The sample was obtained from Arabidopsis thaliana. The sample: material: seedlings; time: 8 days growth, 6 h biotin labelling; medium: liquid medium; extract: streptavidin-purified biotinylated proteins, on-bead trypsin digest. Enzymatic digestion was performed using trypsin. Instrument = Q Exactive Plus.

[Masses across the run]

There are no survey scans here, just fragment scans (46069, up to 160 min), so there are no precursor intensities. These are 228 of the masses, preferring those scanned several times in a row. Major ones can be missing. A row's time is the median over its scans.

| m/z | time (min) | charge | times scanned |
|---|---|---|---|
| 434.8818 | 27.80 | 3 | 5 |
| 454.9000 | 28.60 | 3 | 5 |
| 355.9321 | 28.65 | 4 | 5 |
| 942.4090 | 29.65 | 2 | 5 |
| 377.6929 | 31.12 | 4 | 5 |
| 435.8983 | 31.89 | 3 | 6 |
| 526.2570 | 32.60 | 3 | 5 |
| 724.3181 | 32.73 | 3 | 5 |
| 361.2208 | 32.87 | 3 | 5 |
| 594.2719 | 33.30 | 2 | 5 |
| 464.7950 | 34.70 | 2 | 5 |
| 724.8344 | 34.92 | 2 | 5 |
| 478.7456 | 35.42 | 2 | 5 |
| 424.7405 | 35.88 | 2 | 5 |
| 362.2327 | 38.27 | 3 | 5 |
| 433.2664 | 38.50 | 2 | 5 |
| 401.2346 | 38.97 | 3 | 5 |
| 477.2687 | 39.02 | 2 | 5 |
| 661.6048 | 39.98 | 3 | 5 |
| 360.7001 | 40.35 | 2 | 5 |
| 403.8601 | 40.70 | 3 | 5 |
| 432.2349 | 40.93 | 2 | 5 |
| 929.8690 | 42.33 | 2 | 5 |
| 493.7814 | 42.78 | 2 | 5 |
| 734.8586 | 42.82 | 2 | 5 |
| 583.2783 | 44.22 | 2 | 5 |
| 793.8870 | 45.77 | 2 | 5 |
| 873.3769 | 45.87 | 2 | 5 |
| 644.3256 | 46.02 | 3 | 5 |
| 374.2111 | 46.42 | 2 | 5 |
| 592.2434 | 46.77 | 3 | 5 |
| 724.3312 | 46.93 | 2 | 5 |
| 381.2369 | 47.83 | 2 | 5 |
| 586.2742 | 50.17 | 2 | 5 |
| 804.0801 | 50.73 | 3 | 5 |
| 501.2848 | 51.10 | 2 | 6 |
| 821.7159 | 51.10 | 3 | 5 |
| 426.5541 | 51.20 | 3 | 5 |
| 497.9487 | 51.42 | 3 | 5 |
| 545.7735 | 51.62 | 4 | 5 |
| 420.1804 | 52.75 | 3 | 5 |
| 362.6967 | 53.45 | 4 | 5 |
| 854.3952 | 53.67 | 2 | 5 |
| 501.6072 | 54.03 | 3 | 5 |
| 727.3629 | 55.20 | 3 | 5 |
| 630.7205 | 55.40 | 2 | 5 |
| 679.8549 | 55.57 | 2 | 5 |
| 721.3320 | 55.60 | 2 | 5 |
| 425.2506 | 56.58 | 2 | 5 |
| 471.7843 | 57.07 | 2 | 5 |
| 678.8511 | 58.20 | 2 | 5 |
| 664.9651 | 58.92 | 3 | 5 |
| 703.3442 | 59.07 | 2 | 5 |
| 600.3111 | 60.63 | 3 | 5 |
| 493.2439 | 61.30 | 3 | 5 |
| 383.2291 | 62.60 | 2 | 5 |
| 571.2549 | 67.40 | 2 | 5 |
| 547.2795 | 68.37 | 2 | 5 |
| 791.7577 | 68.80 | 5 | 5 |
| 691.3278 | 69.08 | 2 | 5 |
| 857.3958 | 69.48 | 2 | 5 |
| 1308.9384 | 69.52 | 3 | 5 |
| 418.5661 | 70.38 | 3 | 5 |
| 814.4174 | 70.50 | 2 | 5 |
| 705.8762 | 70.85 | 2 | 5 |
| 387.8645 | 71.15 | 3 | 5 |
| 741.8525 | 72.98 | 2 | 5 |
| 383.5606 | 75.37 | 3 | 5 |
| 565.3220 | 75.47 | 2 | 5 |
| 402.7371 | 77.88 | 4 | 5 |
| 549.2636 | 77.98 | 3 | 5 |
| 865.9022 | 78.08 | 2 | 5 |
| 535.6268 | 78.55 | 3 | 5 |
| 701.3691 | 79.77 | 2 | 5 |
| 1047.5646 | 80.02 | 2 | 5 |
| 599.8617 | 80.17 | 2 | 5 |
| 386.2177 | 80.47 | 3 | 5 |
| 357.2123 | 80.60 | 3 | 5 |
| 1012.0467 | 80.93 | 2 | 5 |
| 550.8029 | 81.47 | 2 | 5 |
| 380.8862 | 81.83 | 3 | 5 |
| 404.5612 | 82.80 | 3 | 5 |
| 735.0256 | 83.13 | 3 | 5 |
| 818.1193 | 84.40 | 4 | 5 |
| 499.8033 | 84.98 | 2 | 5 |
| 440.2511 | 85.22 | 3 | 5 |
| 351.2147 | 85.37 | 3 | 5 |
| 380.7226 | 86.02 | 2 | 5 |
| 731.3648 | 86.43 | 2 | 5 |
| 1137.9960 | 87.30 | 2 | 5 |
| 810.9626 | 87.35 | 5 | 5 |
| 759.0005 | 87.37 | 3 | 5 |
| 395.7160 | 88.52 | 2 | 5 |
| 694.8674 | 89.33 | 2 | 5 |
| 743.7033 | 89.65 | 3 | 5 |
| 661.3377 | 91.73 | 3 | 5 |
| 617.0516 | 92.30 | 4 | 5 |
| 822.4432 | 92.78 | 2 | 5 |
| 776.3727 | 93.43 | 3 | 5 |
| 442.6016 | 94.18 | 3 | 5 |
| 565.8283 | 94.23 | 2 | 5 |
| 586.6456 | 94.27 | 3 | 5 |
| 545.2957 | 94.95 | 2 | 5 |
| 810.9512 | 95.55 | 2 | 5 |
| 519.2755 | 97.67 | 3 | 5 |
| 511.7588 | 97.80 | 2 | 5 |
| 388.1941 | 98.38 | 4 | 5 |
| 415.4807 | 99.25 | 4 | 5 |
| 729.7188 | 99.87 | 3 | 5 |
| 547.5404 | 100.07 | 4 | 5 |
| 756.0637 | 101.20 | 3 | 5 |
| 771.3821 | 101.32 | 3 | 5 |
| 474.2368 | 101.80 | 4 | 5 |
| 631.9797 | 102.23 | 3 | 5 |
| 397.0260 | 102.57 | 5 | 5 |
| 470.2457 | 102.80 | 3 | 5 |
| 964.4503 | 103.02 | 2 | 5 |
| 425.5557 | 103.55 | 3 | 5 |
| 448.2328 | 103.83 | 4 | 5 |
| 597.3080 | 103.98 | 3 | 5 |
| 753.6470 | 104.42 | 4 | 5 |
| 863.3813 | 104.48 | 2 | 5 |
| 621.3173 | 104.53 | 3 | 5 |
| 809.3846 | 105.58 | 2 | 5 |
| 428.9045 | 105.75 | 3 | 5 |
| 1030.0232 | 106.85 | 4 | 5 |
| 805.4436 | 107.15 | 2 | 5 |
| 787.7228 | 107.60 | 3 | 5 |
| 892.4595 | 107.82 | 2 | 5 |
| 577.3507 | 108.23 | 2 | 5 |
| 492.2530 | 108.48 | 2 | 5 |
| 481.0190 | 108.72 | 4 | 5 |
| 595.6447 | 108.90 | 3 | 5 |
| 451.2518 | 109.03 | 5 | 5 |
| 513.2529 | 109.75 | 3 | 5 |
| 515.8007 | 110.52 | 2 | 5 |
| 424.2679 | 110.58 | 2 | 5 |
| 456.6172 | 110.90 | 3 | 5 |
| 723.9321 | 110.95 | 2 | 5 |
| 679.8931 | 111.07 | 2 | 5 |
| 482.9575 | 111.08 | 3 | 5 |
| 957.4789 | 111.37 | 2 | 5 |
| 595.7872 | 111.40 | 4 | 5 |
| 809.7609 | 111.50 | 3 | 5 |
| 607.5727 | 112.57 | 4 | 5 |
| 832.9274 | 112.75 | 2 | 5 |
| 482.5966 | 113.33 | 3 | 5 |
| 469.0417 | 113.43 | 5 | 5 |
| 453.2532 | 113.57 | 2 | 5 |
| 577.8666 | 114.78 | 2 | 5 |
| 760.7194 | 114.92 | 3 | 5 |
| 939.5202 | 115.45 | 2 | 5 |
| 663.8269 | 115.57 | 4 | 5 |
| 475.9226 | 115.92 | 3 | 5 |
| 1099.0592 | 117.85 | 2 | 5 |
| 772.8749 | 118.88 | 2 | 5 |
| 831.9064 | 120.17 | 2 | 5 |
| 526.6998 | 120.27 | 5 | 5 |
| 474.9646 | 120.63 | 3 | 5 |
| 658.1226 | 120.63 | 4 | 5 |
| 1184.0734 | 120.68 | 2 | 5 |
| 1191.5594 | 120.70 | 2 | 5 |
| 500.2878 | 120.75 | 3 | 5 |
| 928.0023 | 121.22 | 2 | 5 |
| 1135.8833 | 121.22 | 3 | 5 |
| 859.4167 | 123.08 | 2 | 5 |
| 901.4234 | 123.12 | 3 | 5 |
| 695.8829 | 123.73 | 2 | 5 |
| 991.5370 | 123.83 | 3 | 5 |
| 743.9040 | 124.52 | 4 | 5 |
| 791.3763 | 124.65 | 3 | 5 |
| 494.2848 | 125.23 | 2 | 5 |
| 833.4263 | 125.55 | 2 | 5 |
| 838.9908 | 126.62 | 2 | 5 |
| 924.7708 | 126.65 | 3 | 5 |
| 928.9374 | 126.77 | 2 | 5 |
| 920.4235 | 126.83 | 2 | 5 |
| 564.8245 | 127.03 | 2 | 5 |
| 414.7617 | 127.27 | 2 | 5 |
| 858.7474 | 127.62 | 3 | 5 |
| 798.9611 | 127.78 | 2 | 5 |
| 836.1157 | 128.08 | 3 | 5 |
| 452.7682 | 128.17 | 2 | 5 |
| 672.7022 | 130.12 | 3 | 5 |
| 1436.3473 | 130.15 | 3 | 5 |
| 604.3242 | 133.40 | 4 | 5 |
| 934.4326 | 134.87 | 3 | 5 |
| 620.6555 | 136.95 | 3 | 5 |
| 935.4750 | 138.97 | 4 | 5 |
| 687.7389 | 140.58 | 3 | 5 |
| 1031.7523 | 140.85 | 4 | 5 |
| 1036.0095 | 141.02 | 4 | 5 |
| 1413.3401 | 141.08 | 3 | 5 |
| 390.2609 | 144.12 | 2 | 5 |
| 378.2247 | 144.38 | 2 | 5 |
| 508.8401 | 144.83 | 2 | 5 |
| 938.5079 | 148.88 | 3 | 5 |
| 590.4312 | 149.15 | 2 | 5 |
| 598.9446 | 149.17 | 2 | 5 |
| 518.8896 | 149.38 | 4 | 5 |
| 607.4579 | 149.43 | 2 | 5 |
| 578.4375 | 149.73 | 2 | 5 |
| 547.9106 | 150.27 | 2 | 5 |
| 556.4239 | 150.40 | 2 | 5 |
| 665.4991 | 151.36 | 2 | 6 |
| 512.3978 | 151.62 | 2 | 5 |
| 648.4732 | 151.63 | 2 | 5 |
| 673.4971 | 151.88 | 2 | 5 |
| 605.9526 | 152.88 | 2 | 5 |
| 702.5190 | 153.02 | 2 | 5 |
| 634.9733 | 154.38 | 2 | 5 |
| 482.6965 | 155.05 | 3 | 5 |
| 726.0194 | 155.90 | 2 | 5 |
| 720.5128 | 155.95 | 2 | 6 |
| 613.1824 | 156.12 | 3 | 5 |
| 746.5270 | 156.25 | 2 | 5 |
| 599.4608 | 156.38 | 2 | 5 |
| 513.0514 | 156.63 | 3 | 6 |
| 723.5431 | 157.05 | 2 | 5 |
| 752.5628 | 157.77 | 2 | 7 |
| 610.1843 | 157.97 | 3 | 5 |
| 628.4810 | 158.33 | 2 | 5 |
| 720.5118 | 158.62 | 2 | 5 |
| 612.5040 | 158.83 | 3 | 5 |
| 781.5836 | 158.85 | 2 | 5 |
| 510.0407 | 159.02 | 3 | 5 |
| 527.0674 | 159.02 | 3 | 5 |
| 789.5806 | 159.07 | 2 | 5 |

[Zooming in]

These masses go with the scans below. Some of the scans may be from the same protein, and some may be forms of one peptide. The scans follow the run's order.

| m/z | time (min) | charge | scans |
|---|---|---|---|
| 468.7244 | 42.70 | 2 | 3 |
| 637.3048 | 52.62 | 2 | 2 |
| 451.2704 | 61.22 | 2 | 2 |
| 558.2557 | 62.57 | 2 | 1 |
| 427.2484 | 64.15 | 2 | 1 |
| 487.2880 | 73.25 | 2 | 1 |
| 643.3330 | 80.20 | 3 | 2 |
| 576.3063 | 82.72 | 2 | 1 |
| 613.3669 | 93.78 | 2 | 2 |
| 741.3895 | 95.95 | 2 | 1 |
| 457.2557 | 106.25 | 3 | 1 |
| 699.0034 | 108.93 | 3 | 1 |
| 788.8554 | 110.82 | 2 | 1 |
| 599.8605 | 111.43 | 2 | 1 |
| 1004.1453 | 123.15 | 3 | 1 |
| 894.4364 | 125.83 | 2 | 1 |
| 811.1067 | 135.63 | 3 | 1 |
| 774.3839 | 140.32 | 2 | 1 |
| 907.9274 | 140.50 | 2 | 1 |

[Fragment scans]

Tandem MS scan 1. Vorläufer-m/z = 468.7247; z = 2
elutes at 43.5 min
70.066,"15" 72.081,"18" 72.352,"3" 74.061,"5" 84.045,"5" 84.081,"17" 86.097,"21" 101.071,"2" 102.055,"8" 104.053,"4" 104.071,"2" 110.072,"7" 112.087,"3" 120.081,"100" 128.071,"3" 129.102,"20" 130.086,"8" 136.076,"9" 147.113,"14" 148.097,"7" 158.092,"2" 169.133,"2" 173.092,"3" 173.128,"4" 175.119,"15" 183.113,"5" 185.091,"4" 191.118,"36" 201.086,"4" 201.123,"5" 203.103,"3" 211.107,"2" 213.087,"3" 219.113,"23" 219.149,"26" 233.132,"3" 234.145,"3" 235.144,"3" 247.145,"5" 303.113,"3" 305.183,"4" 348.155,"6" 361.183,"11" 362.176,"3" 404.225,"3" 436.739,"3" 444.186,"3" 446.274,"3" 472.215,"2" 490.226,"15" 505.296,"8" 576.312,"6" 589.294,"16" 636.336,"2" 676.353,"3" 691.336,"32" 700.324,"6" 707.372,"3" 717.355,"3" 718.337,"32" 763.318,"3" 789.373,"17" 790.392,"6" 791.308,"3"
Marked peaks: 175.119 = y1 +R; 361.183 = y3 +GE; 490.226 = y4 +E; 589.294 = y5 +V; 718.337 = y6 +E; 789.373 = y7 +A; 219.113 = b2 +FA; 348.155 = b3 +E; 158.092 = y1-NH3; 472.215 = y4-H2O; 700.324 = y6-H2O; 191.118 = a2; 173.092 = int AE-CO; 201.086 = int AE; 72.081 = immonium V; 84.045 = immonium E-H2O; 102.055 = immonium E; 112.087 = immonium R-NH3; 120.081 = immonium F
Peptide candidates:
  FAEVEGER [0.99]
Source protein: Sporulation-specific protein (At1g22060, F4HZS8)

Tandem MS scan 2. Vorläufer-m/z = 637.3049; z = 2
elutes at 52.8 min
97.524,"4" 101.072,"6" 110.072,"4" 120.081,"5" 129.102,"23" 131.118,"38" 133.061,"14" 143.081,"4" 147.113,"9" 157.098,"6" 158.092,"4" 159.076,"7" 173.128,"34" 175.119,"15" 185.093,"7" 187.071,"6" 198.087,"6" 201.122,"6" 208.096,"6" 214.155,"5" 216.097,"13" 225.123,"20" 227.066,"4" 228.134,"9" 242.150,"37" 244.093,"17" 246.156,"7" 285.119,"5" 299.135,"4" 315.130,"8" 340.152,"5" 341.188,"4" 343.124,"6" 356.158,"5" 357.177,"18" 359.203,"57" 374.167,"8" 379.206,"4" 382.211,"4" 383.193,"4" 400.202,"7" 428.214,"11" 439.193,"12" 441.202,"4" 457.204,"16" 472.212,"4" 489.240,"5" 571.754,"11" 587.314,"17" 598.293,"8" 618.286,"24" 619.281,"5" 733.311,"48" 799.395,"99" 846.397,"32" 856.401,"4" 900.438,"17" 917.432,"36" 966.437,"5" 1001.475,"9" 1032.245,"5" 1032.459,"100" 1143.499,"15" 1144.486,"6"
Marked peaks: 175.119 = y1 +R; 246.156 = y2 +A; 489.240 = y4 +NE; 618.286 = y5 +E; 733.311 = y6 +D; 846.397 = y7 +I; 917.432 = y8 +A; 1032.459 = y9 +D; 242.150 = b2 +LQ; 357.177 = b3 +D; 428.214 = b4 +A; 158.092 = y1-NH3; 472.212 = y4-NH3; 1143.499 = y10-NH3; 571.754 = y10-H2O²⁺; 225.123 = b2-NH3; 340.152 = b3-NH3; 214.155 = a2; 187.071 = int DA; 216.097 = int QD-CO; 244.093 = int QD; 315.130 = int QDA; 101.072 = immonium Q
Peptide candidates:
  LQDAIDENEAR [0.99]
Source protein: Sporulation-specific protein (At1g22060, F4HZS8)
Another precursor seems to contribute: ASNTTPDLDPSR (2+), giving 159.076 = b2; 359.203 = y3; 374.167 = b4; 587.314 = y5; 799.395 = y7; 900.438 = y8

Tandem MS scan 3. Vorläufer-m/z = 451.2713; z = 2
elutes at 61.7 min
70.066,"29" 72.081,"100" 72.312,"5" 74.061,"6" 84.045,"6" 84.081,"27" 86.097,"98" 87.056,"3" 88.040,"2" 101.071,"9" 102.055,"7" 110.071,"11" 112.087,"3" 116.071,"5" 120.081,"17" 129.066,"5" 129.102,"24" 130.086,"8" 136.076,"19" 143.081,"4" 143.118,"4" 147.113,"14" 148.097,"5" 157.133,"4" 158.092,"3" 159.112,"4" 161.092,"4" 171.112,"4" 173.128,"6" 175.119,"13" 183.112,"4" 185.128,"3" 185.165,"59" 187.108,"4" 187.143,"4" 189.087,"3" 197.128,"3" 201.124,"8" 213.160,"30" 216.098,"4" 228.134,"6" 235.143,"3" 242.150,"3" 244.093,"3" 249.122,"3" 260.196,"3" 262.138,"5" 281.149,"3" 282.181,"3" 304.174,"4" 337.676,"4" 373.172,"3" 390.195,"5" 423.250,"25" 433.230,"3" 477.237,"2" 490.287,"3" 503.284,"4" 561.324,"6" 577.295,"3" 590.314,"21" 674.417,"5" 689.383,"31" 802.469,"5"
Marked peaks: 147.113 = y1 +K; 262.138 = y2 +D; 390.195 = y3 +Q; 503.284 = y4 +L; 590.314 = y5 +S; 689.383 = y6 +V; 802.469 = y7 +L; 213.160 = b2 +VL; 129.102 = y1-H2O; 130.086 = y1-NH3; 373.172 = y3-NH3; 185.165 = a2; 159.112 = int VS-CO; 173.128 = int SL-CO; 183.112 = int SL-H2O; 187.108 = int VS; 201.124 = int SL; 216.098 = int QD-CO; 242.150 = int LQ; 244.093 = int QD; 72.081 = immonium V; 84.045 = immonium Q-NH3; 84.081 = immonium K-NH3; 86.097 = immonium L/I; 88.040 = immonium D; 101.071 = immonium Q
Peptide candidates:
  VLVSLQDK [0.99]
Source protein: Sporulation-specific protein (At1g22060, F4HZS8)

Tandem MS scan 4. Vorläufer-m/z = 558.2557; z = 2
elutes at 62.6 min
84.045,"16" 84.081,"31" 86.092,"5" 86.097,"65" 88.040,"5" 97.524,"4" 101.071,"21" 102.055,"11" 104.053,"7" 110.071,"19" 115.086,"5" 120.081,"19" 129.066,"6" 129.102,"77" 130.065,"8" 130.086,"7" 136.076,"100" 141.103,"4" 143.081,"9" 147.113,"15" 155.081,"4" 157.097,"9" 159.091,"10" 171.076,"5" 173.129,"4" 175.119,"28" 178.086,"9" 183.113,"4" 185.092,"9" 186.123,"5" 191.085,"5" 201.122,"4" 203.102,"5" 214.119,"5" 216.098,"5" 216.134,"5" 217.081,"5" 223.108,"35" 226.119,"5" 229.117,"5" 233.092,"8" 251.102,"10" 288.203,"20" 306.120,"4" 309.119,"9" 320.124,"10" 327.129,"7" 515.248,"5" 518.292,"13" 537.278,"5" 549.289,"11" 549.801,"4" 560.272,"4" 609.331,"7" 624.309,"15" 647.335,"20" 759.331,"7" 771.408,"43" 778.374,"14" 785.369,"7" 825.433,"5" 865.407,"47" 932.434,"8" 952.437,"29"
Marked peaks: 175.119 = y1 +R; 288.203 = y2 +L; 518.292 = y4 +TE; 647.335 = y5 +E; 778.374 = y6 +M; 865.407 = y7 +S; 952.437 = y8 +S; 251.102 = b2 +YS; 233.092 = b2-H2O; 320.124 = b3-H2O; 223.108 = a2; 84.045 = immonium E-H2O; 86.097 = immonium L/I; 102.055 = immonium E; 104.053 = immonium M; 136.076 = immonium Y
Peptide candidates:
  YSSMETELR [0.99]
Source protein: Sporulation-specific protein (At1g22060, F4HZS8)

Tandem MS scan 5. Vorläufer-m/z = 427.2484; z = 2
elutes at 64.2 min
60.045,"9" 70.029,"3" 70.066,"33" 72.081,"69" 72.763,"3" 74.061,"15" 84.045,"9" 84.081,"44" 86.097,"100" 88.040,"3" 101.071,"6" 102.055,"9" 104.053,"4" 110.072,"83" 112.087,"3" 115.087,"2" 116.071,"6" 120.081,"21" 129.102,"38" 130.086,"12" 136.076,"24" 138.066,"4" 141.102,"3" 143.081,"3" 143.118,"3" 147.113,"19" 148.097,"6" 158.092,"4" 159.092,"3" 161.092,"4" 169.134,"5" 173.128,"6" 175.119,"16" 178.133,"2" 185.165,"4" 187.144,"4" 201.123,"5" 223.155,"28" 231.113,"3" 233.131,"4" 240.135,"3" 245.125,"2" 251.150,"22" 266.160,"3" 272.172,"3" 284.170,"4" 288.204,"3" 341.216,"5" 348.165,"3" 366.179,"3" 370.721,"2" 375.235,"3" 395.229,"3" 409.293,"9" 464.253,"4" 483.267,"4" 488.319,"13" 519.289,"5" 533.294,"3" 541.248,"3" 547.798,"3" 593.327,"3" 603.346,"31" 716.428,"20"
Marked peaks: 175.119 = y1 +R; 375.235 = y3 +LS; 488.319 = y4 +L; 603.346 = y5 +D; 716.428 = y6 +L; 251.150 = b2 +HL; 366.179 = b3 +D; 240.135 = b4²⁺ +L; 158.092 = y1-NH3; 245.125 = y2-NH3; 348.165 = b3-H2O; 223.155 = a2; 173.128 = int LS-CO; 201.123 = int LS; 60.045 = immonium S; 86.097 = immonium L/I; 88.040 = immonium D; 110.072 = immonium H; 112.087 = immonium R-NH3
Peptide candidates:
  HLDLLSR [0.99]
Source protein: Sporulation-specific protein (At1g22060, F4HZS8)

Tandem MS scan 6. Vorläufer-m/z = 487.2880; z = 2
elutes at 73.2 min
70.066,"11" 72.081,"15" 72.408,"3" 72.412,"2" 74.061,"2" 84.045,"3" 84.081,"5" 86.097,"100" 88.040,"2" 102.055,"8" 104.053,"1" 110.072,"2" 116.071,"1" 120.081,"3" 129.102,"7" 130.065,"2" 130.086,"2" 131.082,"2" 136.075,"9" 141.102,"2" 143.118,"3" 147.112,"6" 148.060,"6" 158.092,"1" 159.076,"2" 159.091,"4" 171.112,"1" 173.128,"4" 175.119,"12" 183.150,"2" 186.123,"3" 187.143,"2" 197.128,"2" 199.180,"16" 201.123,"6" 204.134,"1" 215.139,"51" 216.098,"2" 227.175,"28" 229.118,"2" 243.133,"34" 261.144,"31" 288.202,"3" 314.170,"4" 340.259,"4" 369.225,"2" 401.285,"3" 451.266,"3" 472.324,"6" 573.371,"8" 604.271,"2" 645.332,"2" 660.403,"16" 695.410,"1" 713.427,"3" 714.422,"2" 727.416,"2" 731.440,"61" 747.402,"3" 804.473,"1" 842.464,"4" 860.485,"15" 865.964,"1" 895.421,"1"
Marked peaks: 175.119 = y1 +R; 288.202 = y2 +L; 401.285 = y3 +L; 472.324 = y4 +A; 573.371 = y5 +T; 660.403 = y6 +S; 731.440 = y7 +A; 860.485 = y8 +E; 243.133 = b2 +LE; 314.170 = b3 +A; 158.092 = y1-NH3; 713.427 = y7-H2O; 842.464 = y8-H2O; 215.139 = a2; 131.082 = int AS-CO; 159.076 = int AS; 199.180 = int LL-CO; 227.175 = int LL; 74.061 = immonium T; 84.045 = immonium E-H2O; 86.097 = immonium L/I; 102.055 = immonium E
Peptide candidates:
  LEASTALLR [0.99]
Source protein: Sporulation-specific protein (At1g22060, F4HZS8)

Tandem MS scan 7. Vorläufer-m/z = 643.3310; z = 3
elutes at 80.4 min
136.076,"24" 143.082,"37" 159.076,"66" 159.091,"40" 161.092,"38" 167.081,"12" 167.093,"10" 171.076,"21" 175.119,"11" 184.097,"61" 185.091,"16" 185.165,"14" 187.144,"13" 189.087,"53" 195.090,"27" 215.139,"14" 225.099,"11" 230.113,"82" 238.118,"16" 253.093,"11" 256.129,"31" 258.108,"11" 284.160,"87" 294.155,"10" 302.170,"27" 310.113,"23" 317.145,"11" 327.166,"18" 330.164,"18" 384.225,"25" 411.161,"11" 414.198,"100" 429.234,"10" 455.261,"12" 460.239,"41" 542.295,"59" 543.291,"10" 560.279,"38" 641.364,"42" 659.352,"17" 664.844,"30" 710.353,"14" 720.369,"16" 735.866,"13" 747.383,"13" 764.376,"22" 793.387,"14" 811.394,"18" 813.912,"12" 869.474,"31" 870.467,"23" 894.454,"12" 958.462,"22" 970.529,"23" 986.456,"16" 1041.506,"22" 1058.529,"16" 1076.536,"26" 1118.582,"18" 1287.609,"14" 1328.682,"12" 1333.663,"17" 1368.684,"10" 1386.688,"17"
Marked peaks: 460.239 = y4; 747.383 = y7 +STV; 894.454 = y8 +F; 1328.682 = y12; 664.844 = y12²⁺; 793.387 = y14²⁺ +EQ; 230.113 = b2 +TQ
Peptide candidates:
  TQIEQPISHFSTVPSEK [0.90]
Source protein: Sporulation-specific protein (At1g22060, F4HZS8)

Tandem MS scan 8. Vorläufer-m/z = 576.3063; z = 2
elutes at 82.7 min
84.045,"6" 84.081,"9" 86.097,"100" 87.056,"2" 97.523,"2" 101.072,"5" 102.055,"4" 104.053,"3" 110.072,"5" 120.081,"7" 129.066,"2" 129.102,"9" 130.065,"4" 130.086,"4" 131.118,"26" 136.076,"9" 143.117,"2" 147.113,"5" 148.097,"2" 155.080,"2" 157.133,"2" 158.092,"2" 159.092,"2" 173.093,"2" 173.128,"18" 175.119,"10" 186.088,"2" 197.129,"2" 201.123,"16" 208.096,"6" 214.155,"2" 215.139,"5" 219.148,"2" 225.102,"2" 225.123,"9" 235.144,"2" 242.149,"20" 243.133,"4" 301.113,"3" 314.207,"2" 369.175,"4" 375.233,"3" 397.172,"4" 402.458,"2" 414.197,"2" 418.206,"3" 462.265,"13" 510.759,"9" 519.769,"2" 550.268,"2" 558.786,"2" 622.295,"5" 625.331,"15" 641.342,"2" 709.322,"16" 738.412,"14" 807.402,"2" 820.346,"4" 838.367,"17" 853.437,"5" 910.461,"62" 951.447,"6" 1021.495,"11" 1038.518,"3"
Marked peaks: 175.119 = y1 +R; 375.233 = y3 +LS; 462.265 = y4 +S; 625.331 = y5 +Y; 738.412 = y6 +L; 853.437 = y7 +D; 910.461 = y8 +G; 1038.518 = y9 +Q; 242.149 = b2 +LQ; 414.197 = b4 +GD; 158.092 = y1-NH3; 1021.495 = y9-NH3; 510.759 = y9-H2O²⁺; 225.123 = b2-NH3; 397.172 = b4-NH3; 214.155 = a2; 173.128 = int SL-CO; 186.088 = int QG; 201.123 = int SL; 301.113 = int QGD; 84.045 = immonium Q-NH3; 86.097 = immonium L/I; 101.072 = immonium Q; 136.076 = immonium Y
Peptide candidates:
  LQGDLYSLSR [0.99]
Source protein: Trafficking protein particle complex II-specific subunit 130 homolog (TRS130, F4K0C4)

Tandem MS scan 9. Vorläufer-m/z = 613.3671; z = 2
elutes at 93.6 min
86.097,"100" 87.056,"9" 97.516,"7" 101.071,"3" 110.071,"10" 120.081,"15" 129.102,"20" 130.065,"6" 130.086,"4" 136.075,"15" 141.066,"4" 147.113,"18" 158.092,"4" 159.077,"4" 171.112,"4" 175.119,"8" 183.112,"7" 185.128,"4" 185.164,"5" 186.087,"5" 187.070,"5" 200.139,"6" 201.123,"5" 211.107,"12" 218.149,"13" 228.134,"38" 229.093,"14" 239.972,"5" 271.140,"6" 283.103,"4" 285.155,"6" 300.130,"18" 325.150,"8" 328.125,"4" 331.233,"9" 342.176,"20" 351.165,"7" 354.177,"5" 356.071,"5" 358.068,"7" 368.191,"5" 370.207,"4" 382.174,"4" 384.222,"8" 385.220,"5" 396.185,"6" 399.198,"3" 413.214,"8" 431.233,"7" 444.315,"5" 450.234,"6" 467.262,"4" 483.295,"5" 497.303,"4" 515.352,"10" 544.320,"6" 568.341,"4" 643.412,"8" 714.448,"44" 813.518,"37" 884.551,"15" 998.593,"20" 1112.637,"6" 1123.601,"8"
Marked peaks: 147.113 = y1 +K; 218.149 = y2 +A; 331.233 = y3 +L; 444.315 = y4 +L; 515.352 = y5 +A; 643.412 = y6 +Q; 714.448 = y7 +A; 813.518 = y8 +V; 884.551 = y9 +A; 998.593 = y10 +N; 1112.637 = y11 +N; 228.134 = b2 +IN; 342.176 = b3 +N; 413.214 = b4 +A; 129.102 = y1-H2O; 130.086 = y1-NH3; 201.123 = y2-NH3; 211.107 = b2-NH3; 325.150 = b3-NH3; 396.185 = b4-NH3; 200.139 = a2; 385.220 = a4; 158.092 = int NA-CO; 171.112 = int AV; 185.128 = int AL; 186.087 = int NA; 229.093 = int NN; 271.140 = int AQA; 285.155 = int NAV; 300.130 = int NNA; 370.207 = int AVAQ; 384.222 = int AQAL; 399.198 = int NNAV; 86.097 = immonium L/I; 87.056 = immonium N; 101.071 = immonium Q
Peptide candidates:
  INNAVAQALLAK [0.99]
Source protein: Tryptophan synthase beta chain 1, chloroplastic (TSB1, P14671) (or a close relative)

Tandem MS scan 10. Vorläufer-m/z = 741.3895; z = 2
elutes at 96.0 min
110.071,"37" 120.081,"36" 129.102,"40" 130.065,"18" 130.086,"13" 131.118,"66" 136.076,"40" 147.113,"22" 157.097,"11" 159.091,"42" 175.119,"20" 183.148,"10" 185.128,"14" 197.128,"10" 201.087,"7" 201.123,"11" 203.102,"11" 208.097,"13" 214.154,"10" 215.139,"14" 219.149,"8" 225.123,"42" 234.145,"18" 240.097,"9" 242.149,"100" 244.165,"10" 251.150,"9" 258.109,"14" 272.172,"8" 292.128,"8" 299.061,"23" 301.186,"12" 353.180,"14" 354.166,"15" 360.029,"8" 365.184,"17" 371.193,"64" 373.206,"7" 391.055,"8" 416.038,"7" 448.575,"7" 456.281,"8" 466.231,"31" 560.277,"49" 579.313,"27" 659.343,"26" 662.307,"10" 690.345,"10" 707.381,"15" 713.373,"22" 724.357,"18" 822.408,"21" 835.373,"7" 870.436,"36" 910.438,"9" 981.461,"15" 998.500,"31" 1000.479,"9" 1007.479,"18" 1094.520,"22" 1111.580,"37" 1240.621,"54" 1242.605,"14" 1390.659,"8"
Marked peaks: 147.113 = y1 +K; 234.145 = y2 +S; 365.184 = y3 +M; 466.231 = y4 +T; 579.313 = y5 +L; 870.436 = y7 +YQ; 998.500 = y8 +Q; 1111.580 = y9 +L; 1240.621 = y10 +E; 242.149 = b2 +LQ; 371.193 = b3 +E; 129.102 = y1-H2O; 130.086 = y1-NH3; 690.345 = y6-NH3; 981.461 = y8-NH3; 225.123 = b2-NH3; 353.180 = b3-H2O; 354.166 = b3-NH3; 214.154 = a2; 197.128 = int LT-H2O; 215.139 = int LT; 240.097 = int QE-H2O; 258.109 = int QE; 292.128 = int QY; 136.076 = immonium Y
Peptide candidates:
  LQELQYQLTMSK [0.99]
Source protein: Sporulation-specific protein (At1g22060, F4HZS8)

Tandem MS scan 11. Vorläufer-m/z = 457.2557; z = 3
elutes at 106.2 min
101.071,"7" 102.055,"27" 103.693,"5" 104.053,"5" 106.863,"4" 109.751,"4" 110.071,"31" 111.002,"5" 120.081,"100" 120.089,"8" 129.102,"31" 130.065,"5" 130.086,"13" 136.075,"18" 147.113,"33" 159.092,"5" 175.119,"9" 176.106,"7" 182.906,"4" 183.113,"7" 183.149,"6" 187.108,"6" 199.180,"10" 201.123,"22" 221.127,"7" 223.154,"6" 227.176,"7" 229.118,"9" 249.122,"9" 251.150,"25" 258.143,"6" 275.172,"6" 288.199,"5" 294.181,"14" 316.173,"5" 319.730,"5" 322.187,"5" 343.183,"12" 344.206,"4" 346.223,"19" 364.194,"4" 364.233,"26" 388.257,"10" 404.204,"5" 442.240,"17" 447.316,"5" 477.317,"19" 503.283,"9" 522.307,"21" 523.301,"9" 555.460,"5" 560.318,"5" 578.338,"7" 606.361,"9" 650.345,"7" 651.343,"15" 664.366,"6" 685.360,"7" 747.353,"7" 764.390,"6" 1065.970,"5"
Marked peaks: 147.113 = y1 +K; 275.172 = y2 +Q; 388.257 = y3 +L; 503.283 = y4 +D; 650.345 = y5 +F; 764.390 = y6 +N; 251.150 = b2 +HL; 364.233 = b3 +L; 477.317 = b4 +L; 606.361 = b5 +E; 129.102 = y1-H2O; 130.086 = y1-NH3; 258.143 = y2-NH3; 346.223 = b3-H2O; 223.154 = a2; 199.180 = int LL-CO; 201.123 = int DL-CO; 227.176 = int LL; 229.118 = int DL; 101.071 = immonium Q; 102.055 = immonium E; 110.071 = immonium H; 120.081 = immonium F
Peptide candidates:
  HLLLENFDLQK [0.99]
Source protein: Sporulation-specific protein (At1g22060, F4HZS8)

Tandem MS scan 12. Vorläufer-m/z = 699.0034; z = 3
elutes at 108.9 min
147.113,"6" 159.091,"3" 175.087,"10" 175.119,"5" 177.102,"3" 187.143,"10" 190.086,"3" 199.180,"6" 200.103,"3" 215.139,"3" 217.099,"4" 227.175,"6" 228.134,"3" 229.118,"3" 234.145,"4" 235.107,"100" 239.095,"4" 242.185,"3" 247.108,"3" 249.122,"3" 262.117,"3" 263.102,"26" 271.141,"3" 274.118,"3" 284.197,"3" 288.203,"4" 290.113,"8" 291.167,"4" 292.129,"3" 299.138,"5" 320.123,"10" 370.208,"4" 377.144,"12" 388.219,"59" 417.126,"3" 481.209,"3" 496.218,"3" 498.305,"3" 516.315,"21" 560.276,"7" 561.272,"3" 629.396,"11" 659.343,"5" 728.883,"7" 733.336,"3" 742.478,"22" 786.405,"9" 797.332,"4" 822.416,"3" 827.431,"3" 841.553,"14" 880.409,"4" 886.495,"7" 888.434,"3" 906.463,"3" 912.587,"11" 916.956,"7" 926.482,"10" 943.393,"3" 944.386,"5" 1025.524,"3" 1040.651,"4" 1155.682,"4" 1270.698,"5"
Marked peaks: 147.113 = y1 +K; 234.145 = y2 +S; 291.167 = y3 +G; 388.219 = y4 +P; 516.315 = y5 +K; 629.396 = y6 +L; 742.478 = y7 +L; 841.553 = y8 +V; 912.587 = y9 +A; 1040.651 = y10 +Q; 1155.682 = y11 +D; 1270.698 = y12 +D; 728.883 = y14²⁺ +GE; 786.405 = y15²⁺ +D; 888.434 = y17²⁺ +GF; 916.956 = y18²⁺ +G; 263.102 = b2 +DF; 320.123 = b3 +G; 377.144 = b4 +G; 370.208 = y4-H2O; 498.305 = y5-H2O; 235.107 = a2; 292.129 = a3; 199.180 = int LL-CO; 200.103 = int QA; 227.175 = int LL; 242.185 = int LK; 262.117 = int FGG; 284.197 = int AVL; 417.126 = int DGED
Peptide candidates:
  DFGGFDGEDDQAVLLKPGSK [0.99]
Source protein: Trafficking protein particle complex II-specific subunit 130 homolog (TRS130, F4K0C4)

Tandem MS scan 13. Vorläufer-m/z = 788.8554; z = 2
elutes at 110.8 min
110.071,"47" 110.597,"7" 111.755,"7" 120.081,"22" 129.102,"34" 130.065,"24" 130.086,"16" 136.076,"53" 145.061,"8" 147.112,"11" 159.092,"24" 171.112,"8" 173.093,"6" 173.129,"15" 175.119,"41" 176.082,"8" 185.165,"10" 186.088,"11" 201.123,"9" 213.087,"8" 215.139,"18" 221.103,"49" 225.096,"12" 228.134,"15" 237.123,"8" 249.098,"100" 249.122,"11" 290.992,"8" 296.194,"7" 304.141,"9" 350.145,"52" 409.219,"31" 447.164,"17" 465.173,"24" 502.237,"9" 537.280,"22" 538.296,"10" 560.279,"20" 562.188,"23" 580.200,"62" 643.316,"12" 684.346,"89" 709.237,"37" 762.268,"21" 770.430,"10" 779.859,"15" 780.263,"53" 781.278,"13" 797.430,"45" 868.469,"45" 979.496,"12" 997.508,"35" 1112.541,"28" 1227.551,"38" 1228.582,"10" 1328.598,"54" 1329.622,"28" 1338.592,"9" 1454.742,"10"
Marked peaks: 175.119 = y1 +R; 409.219 = y3 +SF; 537.280 = y4 +Q; 684.346 = y5 +F; 797.430 = y6 +I; 868.469 = y7 +A; 997.508 = y8 +E; 1112.541 = y9 +D; 1227.551 = y10 +D; 1328.598 = y11 +T; 249.098 = b2 +[Gln->pyro-Glu]-QH; 350.145 = b3 +T; 465.173 = b4 +D; 580.200 = b5 +D; 709.237 = b6 +E; 979.496 = y8-H2O; 447.164 = b4-H2O; 562.188 = b5-H2O; 762.268 = b7-H2O; 221.103 = a2; 779.859 = prec-H2O²⁺; 110.071 = immonium H; 120.081 = immonium F
Peptide candidates:
  [Gln->pyro-Glu]-QHTDDEAIFQSFR [0.99]
Source protein: Sporulation-specific protein (At1g22060, F4HZS8)

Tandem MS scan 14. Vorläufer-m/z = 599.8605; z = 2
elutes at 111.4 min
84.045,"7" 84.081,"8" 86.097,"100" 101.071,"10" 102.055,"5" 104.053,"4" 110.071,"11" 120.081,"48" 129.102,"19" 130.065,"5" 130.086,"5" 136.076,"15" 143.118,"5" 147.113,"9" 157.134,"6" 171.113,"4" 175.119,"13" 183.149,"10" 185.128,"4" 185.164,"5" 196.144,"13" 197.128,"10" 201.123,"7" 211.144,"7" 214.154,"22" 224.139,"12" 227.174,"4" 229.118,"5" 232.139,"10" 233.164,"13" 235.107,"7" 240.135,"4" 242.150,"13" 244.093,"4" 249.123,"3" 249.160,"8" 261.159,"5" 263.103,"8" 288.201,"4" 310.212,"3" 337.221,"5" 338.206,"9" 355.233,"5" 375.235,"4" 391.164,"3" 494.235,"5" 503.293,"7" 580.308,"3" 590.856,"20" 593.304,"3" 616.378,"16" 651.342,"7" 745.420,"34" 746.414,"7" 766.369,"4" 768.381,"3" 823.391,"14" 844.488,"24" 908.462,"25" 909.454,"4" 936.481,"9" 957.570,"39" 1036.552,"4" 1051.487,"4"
Marked peaks: 175.119 = y1 +R; 288.201 = y2 +L; 375.235 = y3 +S; 503.293 = y4 +Q; 616.378 = y5 +L; 745.420 = y6 +E; 844.488 = y7 +V; 957.570 = y8 +L; 242.150 = b2 +QL; 355.233 = b3 +L; 224.139 = b2-H2O; 337.221 = b3-H2O; 338.206 = b3-NH3; 101.071 = a1; 214.154 = a2; 590.856 = prec-H2O²⁺; 201.123 = int SL; 227.174 = int LL; 229.118 = int VE; 84.045 = immonium E-H2O; 86.097 = immonium L/I; 102.055 = immonium E
Peptide candidates:
  QLLVELQSLR [0.99]
Source protein: Sporulation-specific protein (At1g22060, F4HZS8)
Another precursor seems to contribute: IFENMQKPAFVFDGR (3+), giving 232.139 = y2; 261.159 = b2; 494.235 = y4; 593.304 = y5; 908.462 = y8; 1036.552 = y9

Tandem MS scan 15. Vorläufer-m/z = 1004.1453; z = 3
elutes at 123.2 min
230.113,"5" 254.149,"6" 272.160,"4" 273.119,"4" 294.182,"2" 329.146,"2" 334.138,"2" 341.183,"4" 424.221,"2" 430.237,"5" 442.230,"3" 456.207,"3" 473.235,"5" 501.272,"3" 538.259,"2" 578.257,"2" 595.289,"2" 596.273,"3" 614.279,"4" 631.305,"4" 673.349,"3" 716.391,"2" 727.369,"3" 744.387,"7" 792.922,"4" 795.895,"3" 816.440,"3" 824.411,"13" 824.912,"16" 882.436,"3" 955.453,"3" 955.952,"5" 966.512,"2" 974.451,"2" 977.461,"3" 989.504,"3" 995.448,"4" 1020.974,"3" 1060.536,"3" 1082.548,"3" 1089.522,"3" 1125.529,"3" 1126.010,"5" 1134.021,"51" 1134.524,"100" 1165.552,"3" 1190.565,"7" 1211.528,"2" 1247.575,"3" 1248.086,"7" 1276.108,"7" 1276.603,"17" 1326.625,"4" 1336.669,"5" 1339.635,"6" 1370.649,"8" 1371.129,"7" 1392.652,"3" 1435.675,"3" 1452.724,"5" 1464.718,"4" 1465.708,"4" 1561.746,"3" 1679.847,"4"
Marked peaks: 430.237 = y4; 795.895 = y15²⁺; 824.411 = y16²⁺ +G; 955.453 = y18²⁺ +FD; 1020.974 = y19²⁺ +M; 1134.021 = y21²⁺ +PE; 1190.565 = y22²⁺ +I; 1247.575 = y23²⁺ +N; 1276.108 = y24²⁺ +G; 272.160 = b3 +ASL; 631.305 = b7; 744.387 = b8 +I; 1326.625 = b26²⁺; 254.149 = b3-H2O; 341.183 = b4-H2O; 442.230 = b5-H2O; 614.279 = b7-NH3; 727.369 = b8-NH3; 716.391 = a8; 273.119 = int TGN; 824.912 = y16²⁺+i; 955.952 = y18²⁺+i; 1134.524 = y21²⁺+i; 1248.086 = y23²⁺+i; 1276.603 = y24²⁺+i
Peptide candidates:
  ASLSTGNIPEMFDGRPSFTEGSGLEASPR [0.90]
Source protein: Trafficking protein particle complex II-specific subunit 130 homolog (TRS130, F4K0C4)

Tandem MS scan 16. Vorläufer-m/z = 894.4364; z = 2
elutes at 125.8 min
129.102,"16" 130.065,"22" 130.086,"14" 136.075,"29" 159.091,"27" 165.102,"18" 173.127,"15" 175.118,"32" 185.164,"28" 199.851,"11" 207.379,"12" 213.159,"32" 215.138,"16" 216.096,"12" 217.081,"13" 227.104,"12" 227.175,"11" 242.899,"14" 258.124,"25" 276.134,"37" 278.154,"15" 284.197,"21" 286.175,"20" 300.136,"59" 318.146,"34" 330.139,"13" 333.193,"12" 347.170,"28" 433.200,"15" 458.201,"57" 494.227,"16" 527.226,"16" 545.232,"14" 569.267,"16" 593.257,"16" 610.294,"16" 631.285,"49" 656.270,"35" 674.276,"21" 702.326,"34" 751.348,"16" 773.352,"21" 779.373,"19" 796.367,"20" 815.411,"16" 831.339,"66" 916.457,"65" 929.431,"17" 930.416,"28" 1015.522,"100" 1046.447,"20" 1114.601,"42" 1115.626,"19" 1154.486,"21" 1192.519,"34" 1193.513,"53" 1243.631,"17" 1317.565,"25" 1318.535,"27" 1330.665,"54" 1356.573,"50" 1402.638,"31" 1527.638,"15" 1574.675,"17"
Marked peaks: 278.154 = y2 +MK; 494.227 = y4 +SE; 631.285 = y5 +H; 702.326 = y6 +A; 815.411 = y7 +L; 916.457 = y8 +T; 1015.522 = y9 +V; 1114.601 = y10 +V; 1243.631 = y11 +E; 1330.665 = y12 +S; 330.139 = b3 +[Gln->pyro-Glu]-QAF; 458.201 = b4 +Q; 545.232 = b5 +S; 674.276 = b6 +E; 773.352 = b7 +V; 129.102 = y1-H2O; 130.086 = y1-NH3; 527.226 = b5-H2O; 656.270 = b6-H2O; 286.175 = int TLA; 347.170 = int AFQ
Peptide candidates:
  [Gln->pyro-Glu]-QAFQSEVVTLAHSEMK [0.99]
Source protein: Trafficking protein particle complex II-specific subunit 130 homolog (TRS130, F4K0C4)

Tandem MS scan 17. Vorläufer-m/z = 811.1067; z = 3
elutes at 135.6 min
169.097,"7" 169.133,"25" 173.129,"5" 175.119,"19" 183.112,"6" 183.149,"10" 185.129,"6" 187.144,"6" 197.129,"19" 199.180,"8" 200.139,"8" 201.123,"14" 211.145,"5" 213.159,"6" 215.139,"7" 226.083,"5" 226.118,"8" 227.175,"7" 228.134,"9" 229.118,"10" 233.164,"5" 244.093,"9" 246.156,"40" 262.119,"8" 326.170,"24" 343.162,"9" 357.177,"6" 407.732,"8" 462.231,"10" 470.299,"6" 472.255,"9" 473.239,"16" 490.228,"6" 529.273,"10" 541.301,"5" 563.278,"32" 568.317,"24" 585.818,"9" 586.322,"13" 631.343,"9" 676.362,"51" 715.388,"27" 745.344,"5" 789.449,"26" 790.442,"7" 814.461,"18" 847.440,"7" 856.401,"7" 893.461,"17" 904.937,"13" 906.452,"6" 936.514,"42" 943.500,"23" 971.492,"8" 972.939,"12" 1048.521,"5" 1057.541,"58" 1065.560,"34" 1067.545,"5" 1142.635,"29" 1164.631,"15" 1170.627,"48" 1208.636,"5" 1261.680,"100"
Marked peaks: 175.119 = y1 +R; 246.156 = y2 +A; 462.231 = y4 +TD; 563.278 = y5 +T; 676.362 = y6 +L; 789.449 = y7 +I; 936.514 = y8 +F; 1065.560 = y9 +E; 1164.631 = y10 +V; 1261.680 = y11 +P; 631.343 = y11²⁺; 568.317 = b5; 715.388 = b6 +F; 814.461 = b7 +V; 407.732 = b7²⁺; 943.500 = b8 +E; 472.255 = b8²⁺; 1057.541 = b9 +N; 529.273 = b9²⁺; 1170.627 = b10 +L; 585.818 = b10²⁺; 1142.635 = a10; 169.133 = int PV-CO; 183.149 = int LP-CO; 187.144 = int LT-CO; 197.129 = int PV; 199.180 = int IL-CO; 200.139 = int NL-CO; 201.123 = int VE-CO; 211.145 = int LP; 215.139 = int LT; 226.083 = int EN-H2O; 227.175 = int IL; 228.134 = int NL; 229.118 = int VE; 244.093 = int EN; 326.170 = int PVE; 343.162 = int VEN; 357.177 = int ENL; 473.239 = int PVEF; 490.228 = int FVEN; 586.322 = int PVEFI
Peptide candidates:
  TRNPVFVENLPVEFILTTDAR [0.99]
Source protein: Trafficking protein particle complex II-specific subunit 130 homolog (TRS130, F4K0C4)

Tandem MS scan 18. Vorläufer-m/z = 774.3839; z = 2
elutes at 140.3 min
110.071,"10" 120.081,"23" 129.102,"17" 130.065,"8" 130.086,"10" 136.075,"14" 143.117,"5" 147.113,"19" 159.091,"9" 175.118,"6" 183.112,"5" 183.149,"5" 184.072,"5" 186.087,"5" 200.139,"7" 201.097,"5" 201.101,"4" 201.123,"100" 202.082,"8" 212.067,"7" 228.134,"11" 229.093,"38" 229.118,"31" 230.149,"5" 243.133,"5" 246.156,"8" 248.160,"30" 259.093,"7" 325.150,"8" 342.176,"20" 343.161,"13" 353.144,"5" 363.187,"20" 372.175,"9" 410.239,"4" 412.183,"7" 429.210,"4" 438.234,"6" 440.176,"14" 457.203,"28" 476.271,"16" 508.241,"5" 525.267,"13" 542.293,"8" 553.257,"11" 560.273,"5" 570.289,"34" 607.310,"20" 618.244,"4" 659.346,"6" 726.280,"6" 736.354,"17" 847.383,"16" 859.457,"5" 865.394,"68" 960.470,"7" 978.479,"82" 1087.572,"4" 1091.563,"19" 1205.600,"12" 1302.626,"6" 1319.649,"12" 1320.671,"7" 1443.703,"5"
Marked peaks: 147.113 = y1 +K; 248.160 = y2 +T; 363.187 = y3 +D; 476.271 = y4 +L; 607.310 = y5 +M; 736.354 = y6 +E; 865.394 = y7 +E; 978.479 = y8 +I; 1091.563 = y9 +L; 1205.600 = y10 +N; 1319.649 = y11 +N; 229.118 = b2 +DI; 343.161 = b3 +N; 457.203 = b4 +N; 570.289 = b5 +L; 129.102 = y1-H2O; 130.086 = y1-NH3; 230.149 = y2-H2O; 847.383 = y7-H2O; 960.470 = y8-H2O; 1302.626 = y11-NH3; 325.150 = b3-H2O; 440.176 = b4-NH3; 553.257 = b5-NH3; 201.123 = a2; 429.210 = a4; 542.293 = a5; 200.139 = int IN-CO; 201.097 = int NN-CO; 228.134 = int IN; 229.093 = int NN; 243.133 = int IE; 259.093 = int EE; 342.176 = int INN; 372.175 = int IEE
Peptide candidates:
  DINNLIEEMLDTK [0.99]
Source protein: Sporulation-specific protein (At1g22060, F4HZS8)

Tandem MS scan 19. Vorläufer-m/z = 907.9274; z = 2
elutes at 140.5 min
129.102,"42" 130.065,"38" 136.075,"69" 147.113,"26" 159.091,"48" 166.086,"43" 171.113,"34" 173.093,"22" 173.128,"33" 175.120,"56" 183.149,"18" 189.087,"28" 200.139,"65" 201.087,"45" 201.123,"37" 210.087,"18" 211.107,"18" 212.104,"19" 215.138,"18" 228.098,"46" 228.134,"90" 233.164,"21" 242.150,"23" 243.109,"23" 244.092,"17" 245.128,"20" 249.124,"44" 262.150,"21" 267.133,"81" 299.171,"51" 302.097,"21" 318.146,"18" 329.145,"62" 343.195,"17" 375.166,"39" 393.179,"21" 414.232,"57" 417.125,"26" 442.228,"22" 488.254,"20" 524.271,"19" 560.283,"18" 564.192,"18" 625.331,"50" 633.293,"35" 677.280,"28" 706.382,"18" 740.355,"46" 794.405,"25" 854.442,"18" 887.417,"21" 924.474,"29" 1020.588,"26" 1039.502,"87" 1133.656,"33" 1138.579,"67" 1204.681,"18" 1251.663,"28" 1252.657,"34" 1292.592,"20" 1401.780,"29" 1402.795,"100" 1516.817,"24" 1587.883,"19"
Marked peaks: 175.120 = y1 +R; 262.150 = y2 +S; 625.331 = y5 +YSI; 740.355 = y6 +D; 924.474 = y8 +AL; 1039.502 = y9 +D; 1138.579 = y10 +V; 1251.663 = y11 +L; 302.097 = b3 +DDA; 417.125 = b4 +D; 564.192 = b5 +F; 677.280 = b6 +L; 245.128 = y2-NH3; 136.075 = immonium Y; 1252.657 = y11+i
Peptide candidates:
  DDADFLVDALDYSISR [0.99]
Source protein: Alanine--glyoxylate aminotransferase 2 homolog 1, mitochondrial (AGT2, Q940M2)

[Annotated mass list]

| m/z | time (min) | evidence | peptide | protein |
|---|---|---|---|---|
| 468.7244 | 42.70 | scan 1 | FAEVEGER | Sporulation-specific protein (F4HZS8) |
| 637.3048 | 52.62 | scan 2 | LQDAIDENEAR | Sporulation-specific protein (F4HZS8) |
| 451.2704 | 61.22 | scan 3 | VLVSLQDK | Sporulation-specific protein (F4HZS8) |
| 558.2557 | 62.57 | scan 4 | YSSMETELR | Sporulation-specific protein (F4HZS8) |
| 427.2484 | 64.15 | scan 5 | HLDLLSR | Sporulation-specific protein (F4HZS8) |
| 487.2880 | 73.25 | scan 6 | LEASTALLR | Sporulation-specific protein (F4HZS8) |
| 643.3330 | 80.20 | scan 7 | TQIEQPISHFSTVPSEK | Sporulation-specific protein (F4HZS8) |
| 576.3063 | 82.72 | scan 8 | LQGDLYSLSR | TRS130 |
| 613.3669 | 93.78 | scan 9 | INNAVAQALLAK | TSB1 (or a close relative) |
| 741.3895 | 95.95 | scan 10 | LQELQYQLTMSK | Sporulation-specific protein (F4HZS8) |
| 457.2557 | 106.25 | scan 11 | HLLLENFDLQK | Sporulation-specific protein (F4HZS8) |
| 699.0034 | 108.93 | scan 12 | DFGGFDGEDDQAVLLKPGSK | TRS130 |
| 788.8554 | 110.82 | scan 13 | [Gln->pyro-Glu]-QHTDDEAIFQSFR | Sporulation-specific protein (F4HZS8) |
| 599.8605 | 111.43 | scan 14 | QLLVELQSLR | Sporulation-specific protein (F4HZS8) |
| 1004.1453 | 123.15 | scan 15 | ASLSTGNIPEMFDGRPSFTEGSGLEASPR | TRS130 |
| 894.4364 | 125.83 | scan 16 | [Gln->pyro-Glu]-QAFQSEVVTLAHSEMK | TRS130 |
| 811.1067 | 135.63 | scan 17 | TRNPVFVENLPVEFILTTDAR | TRS130 |
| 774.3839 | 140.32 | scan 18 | DINNLIEEMLDTK | Sporulation-specific protein (F4HZS8) |
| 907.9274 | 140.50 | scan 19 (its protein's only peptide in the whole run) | DDADFLVDALDYSISR | AGT2 (rests on one peptide) |

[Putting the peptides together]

- Scans 1, 2, 3, 4, 5, 6, 7, 10, 11, 13, 14 and 18: 12 peptides of Sporulation-specific protein (At1g22060, F4HZS8). These scans cover residues 437-453, 555-564, 1007-1015, 1042-1048, 1097-1104, 1301-1311, 1593-1604, 1614-1624, 1913-1938, 1941-1949 and 1962-1969 of its 1999 residues.
- Scans 8, 12, 15, 16 and 17: 5 peptides of Trafficking protein particle complex II-specific subunit 130 homolog (TRS130, F4K0C4). These scans cover residues 51-71, 259-278, 377-386, 474-502 and 669-684 of its 1259 residues.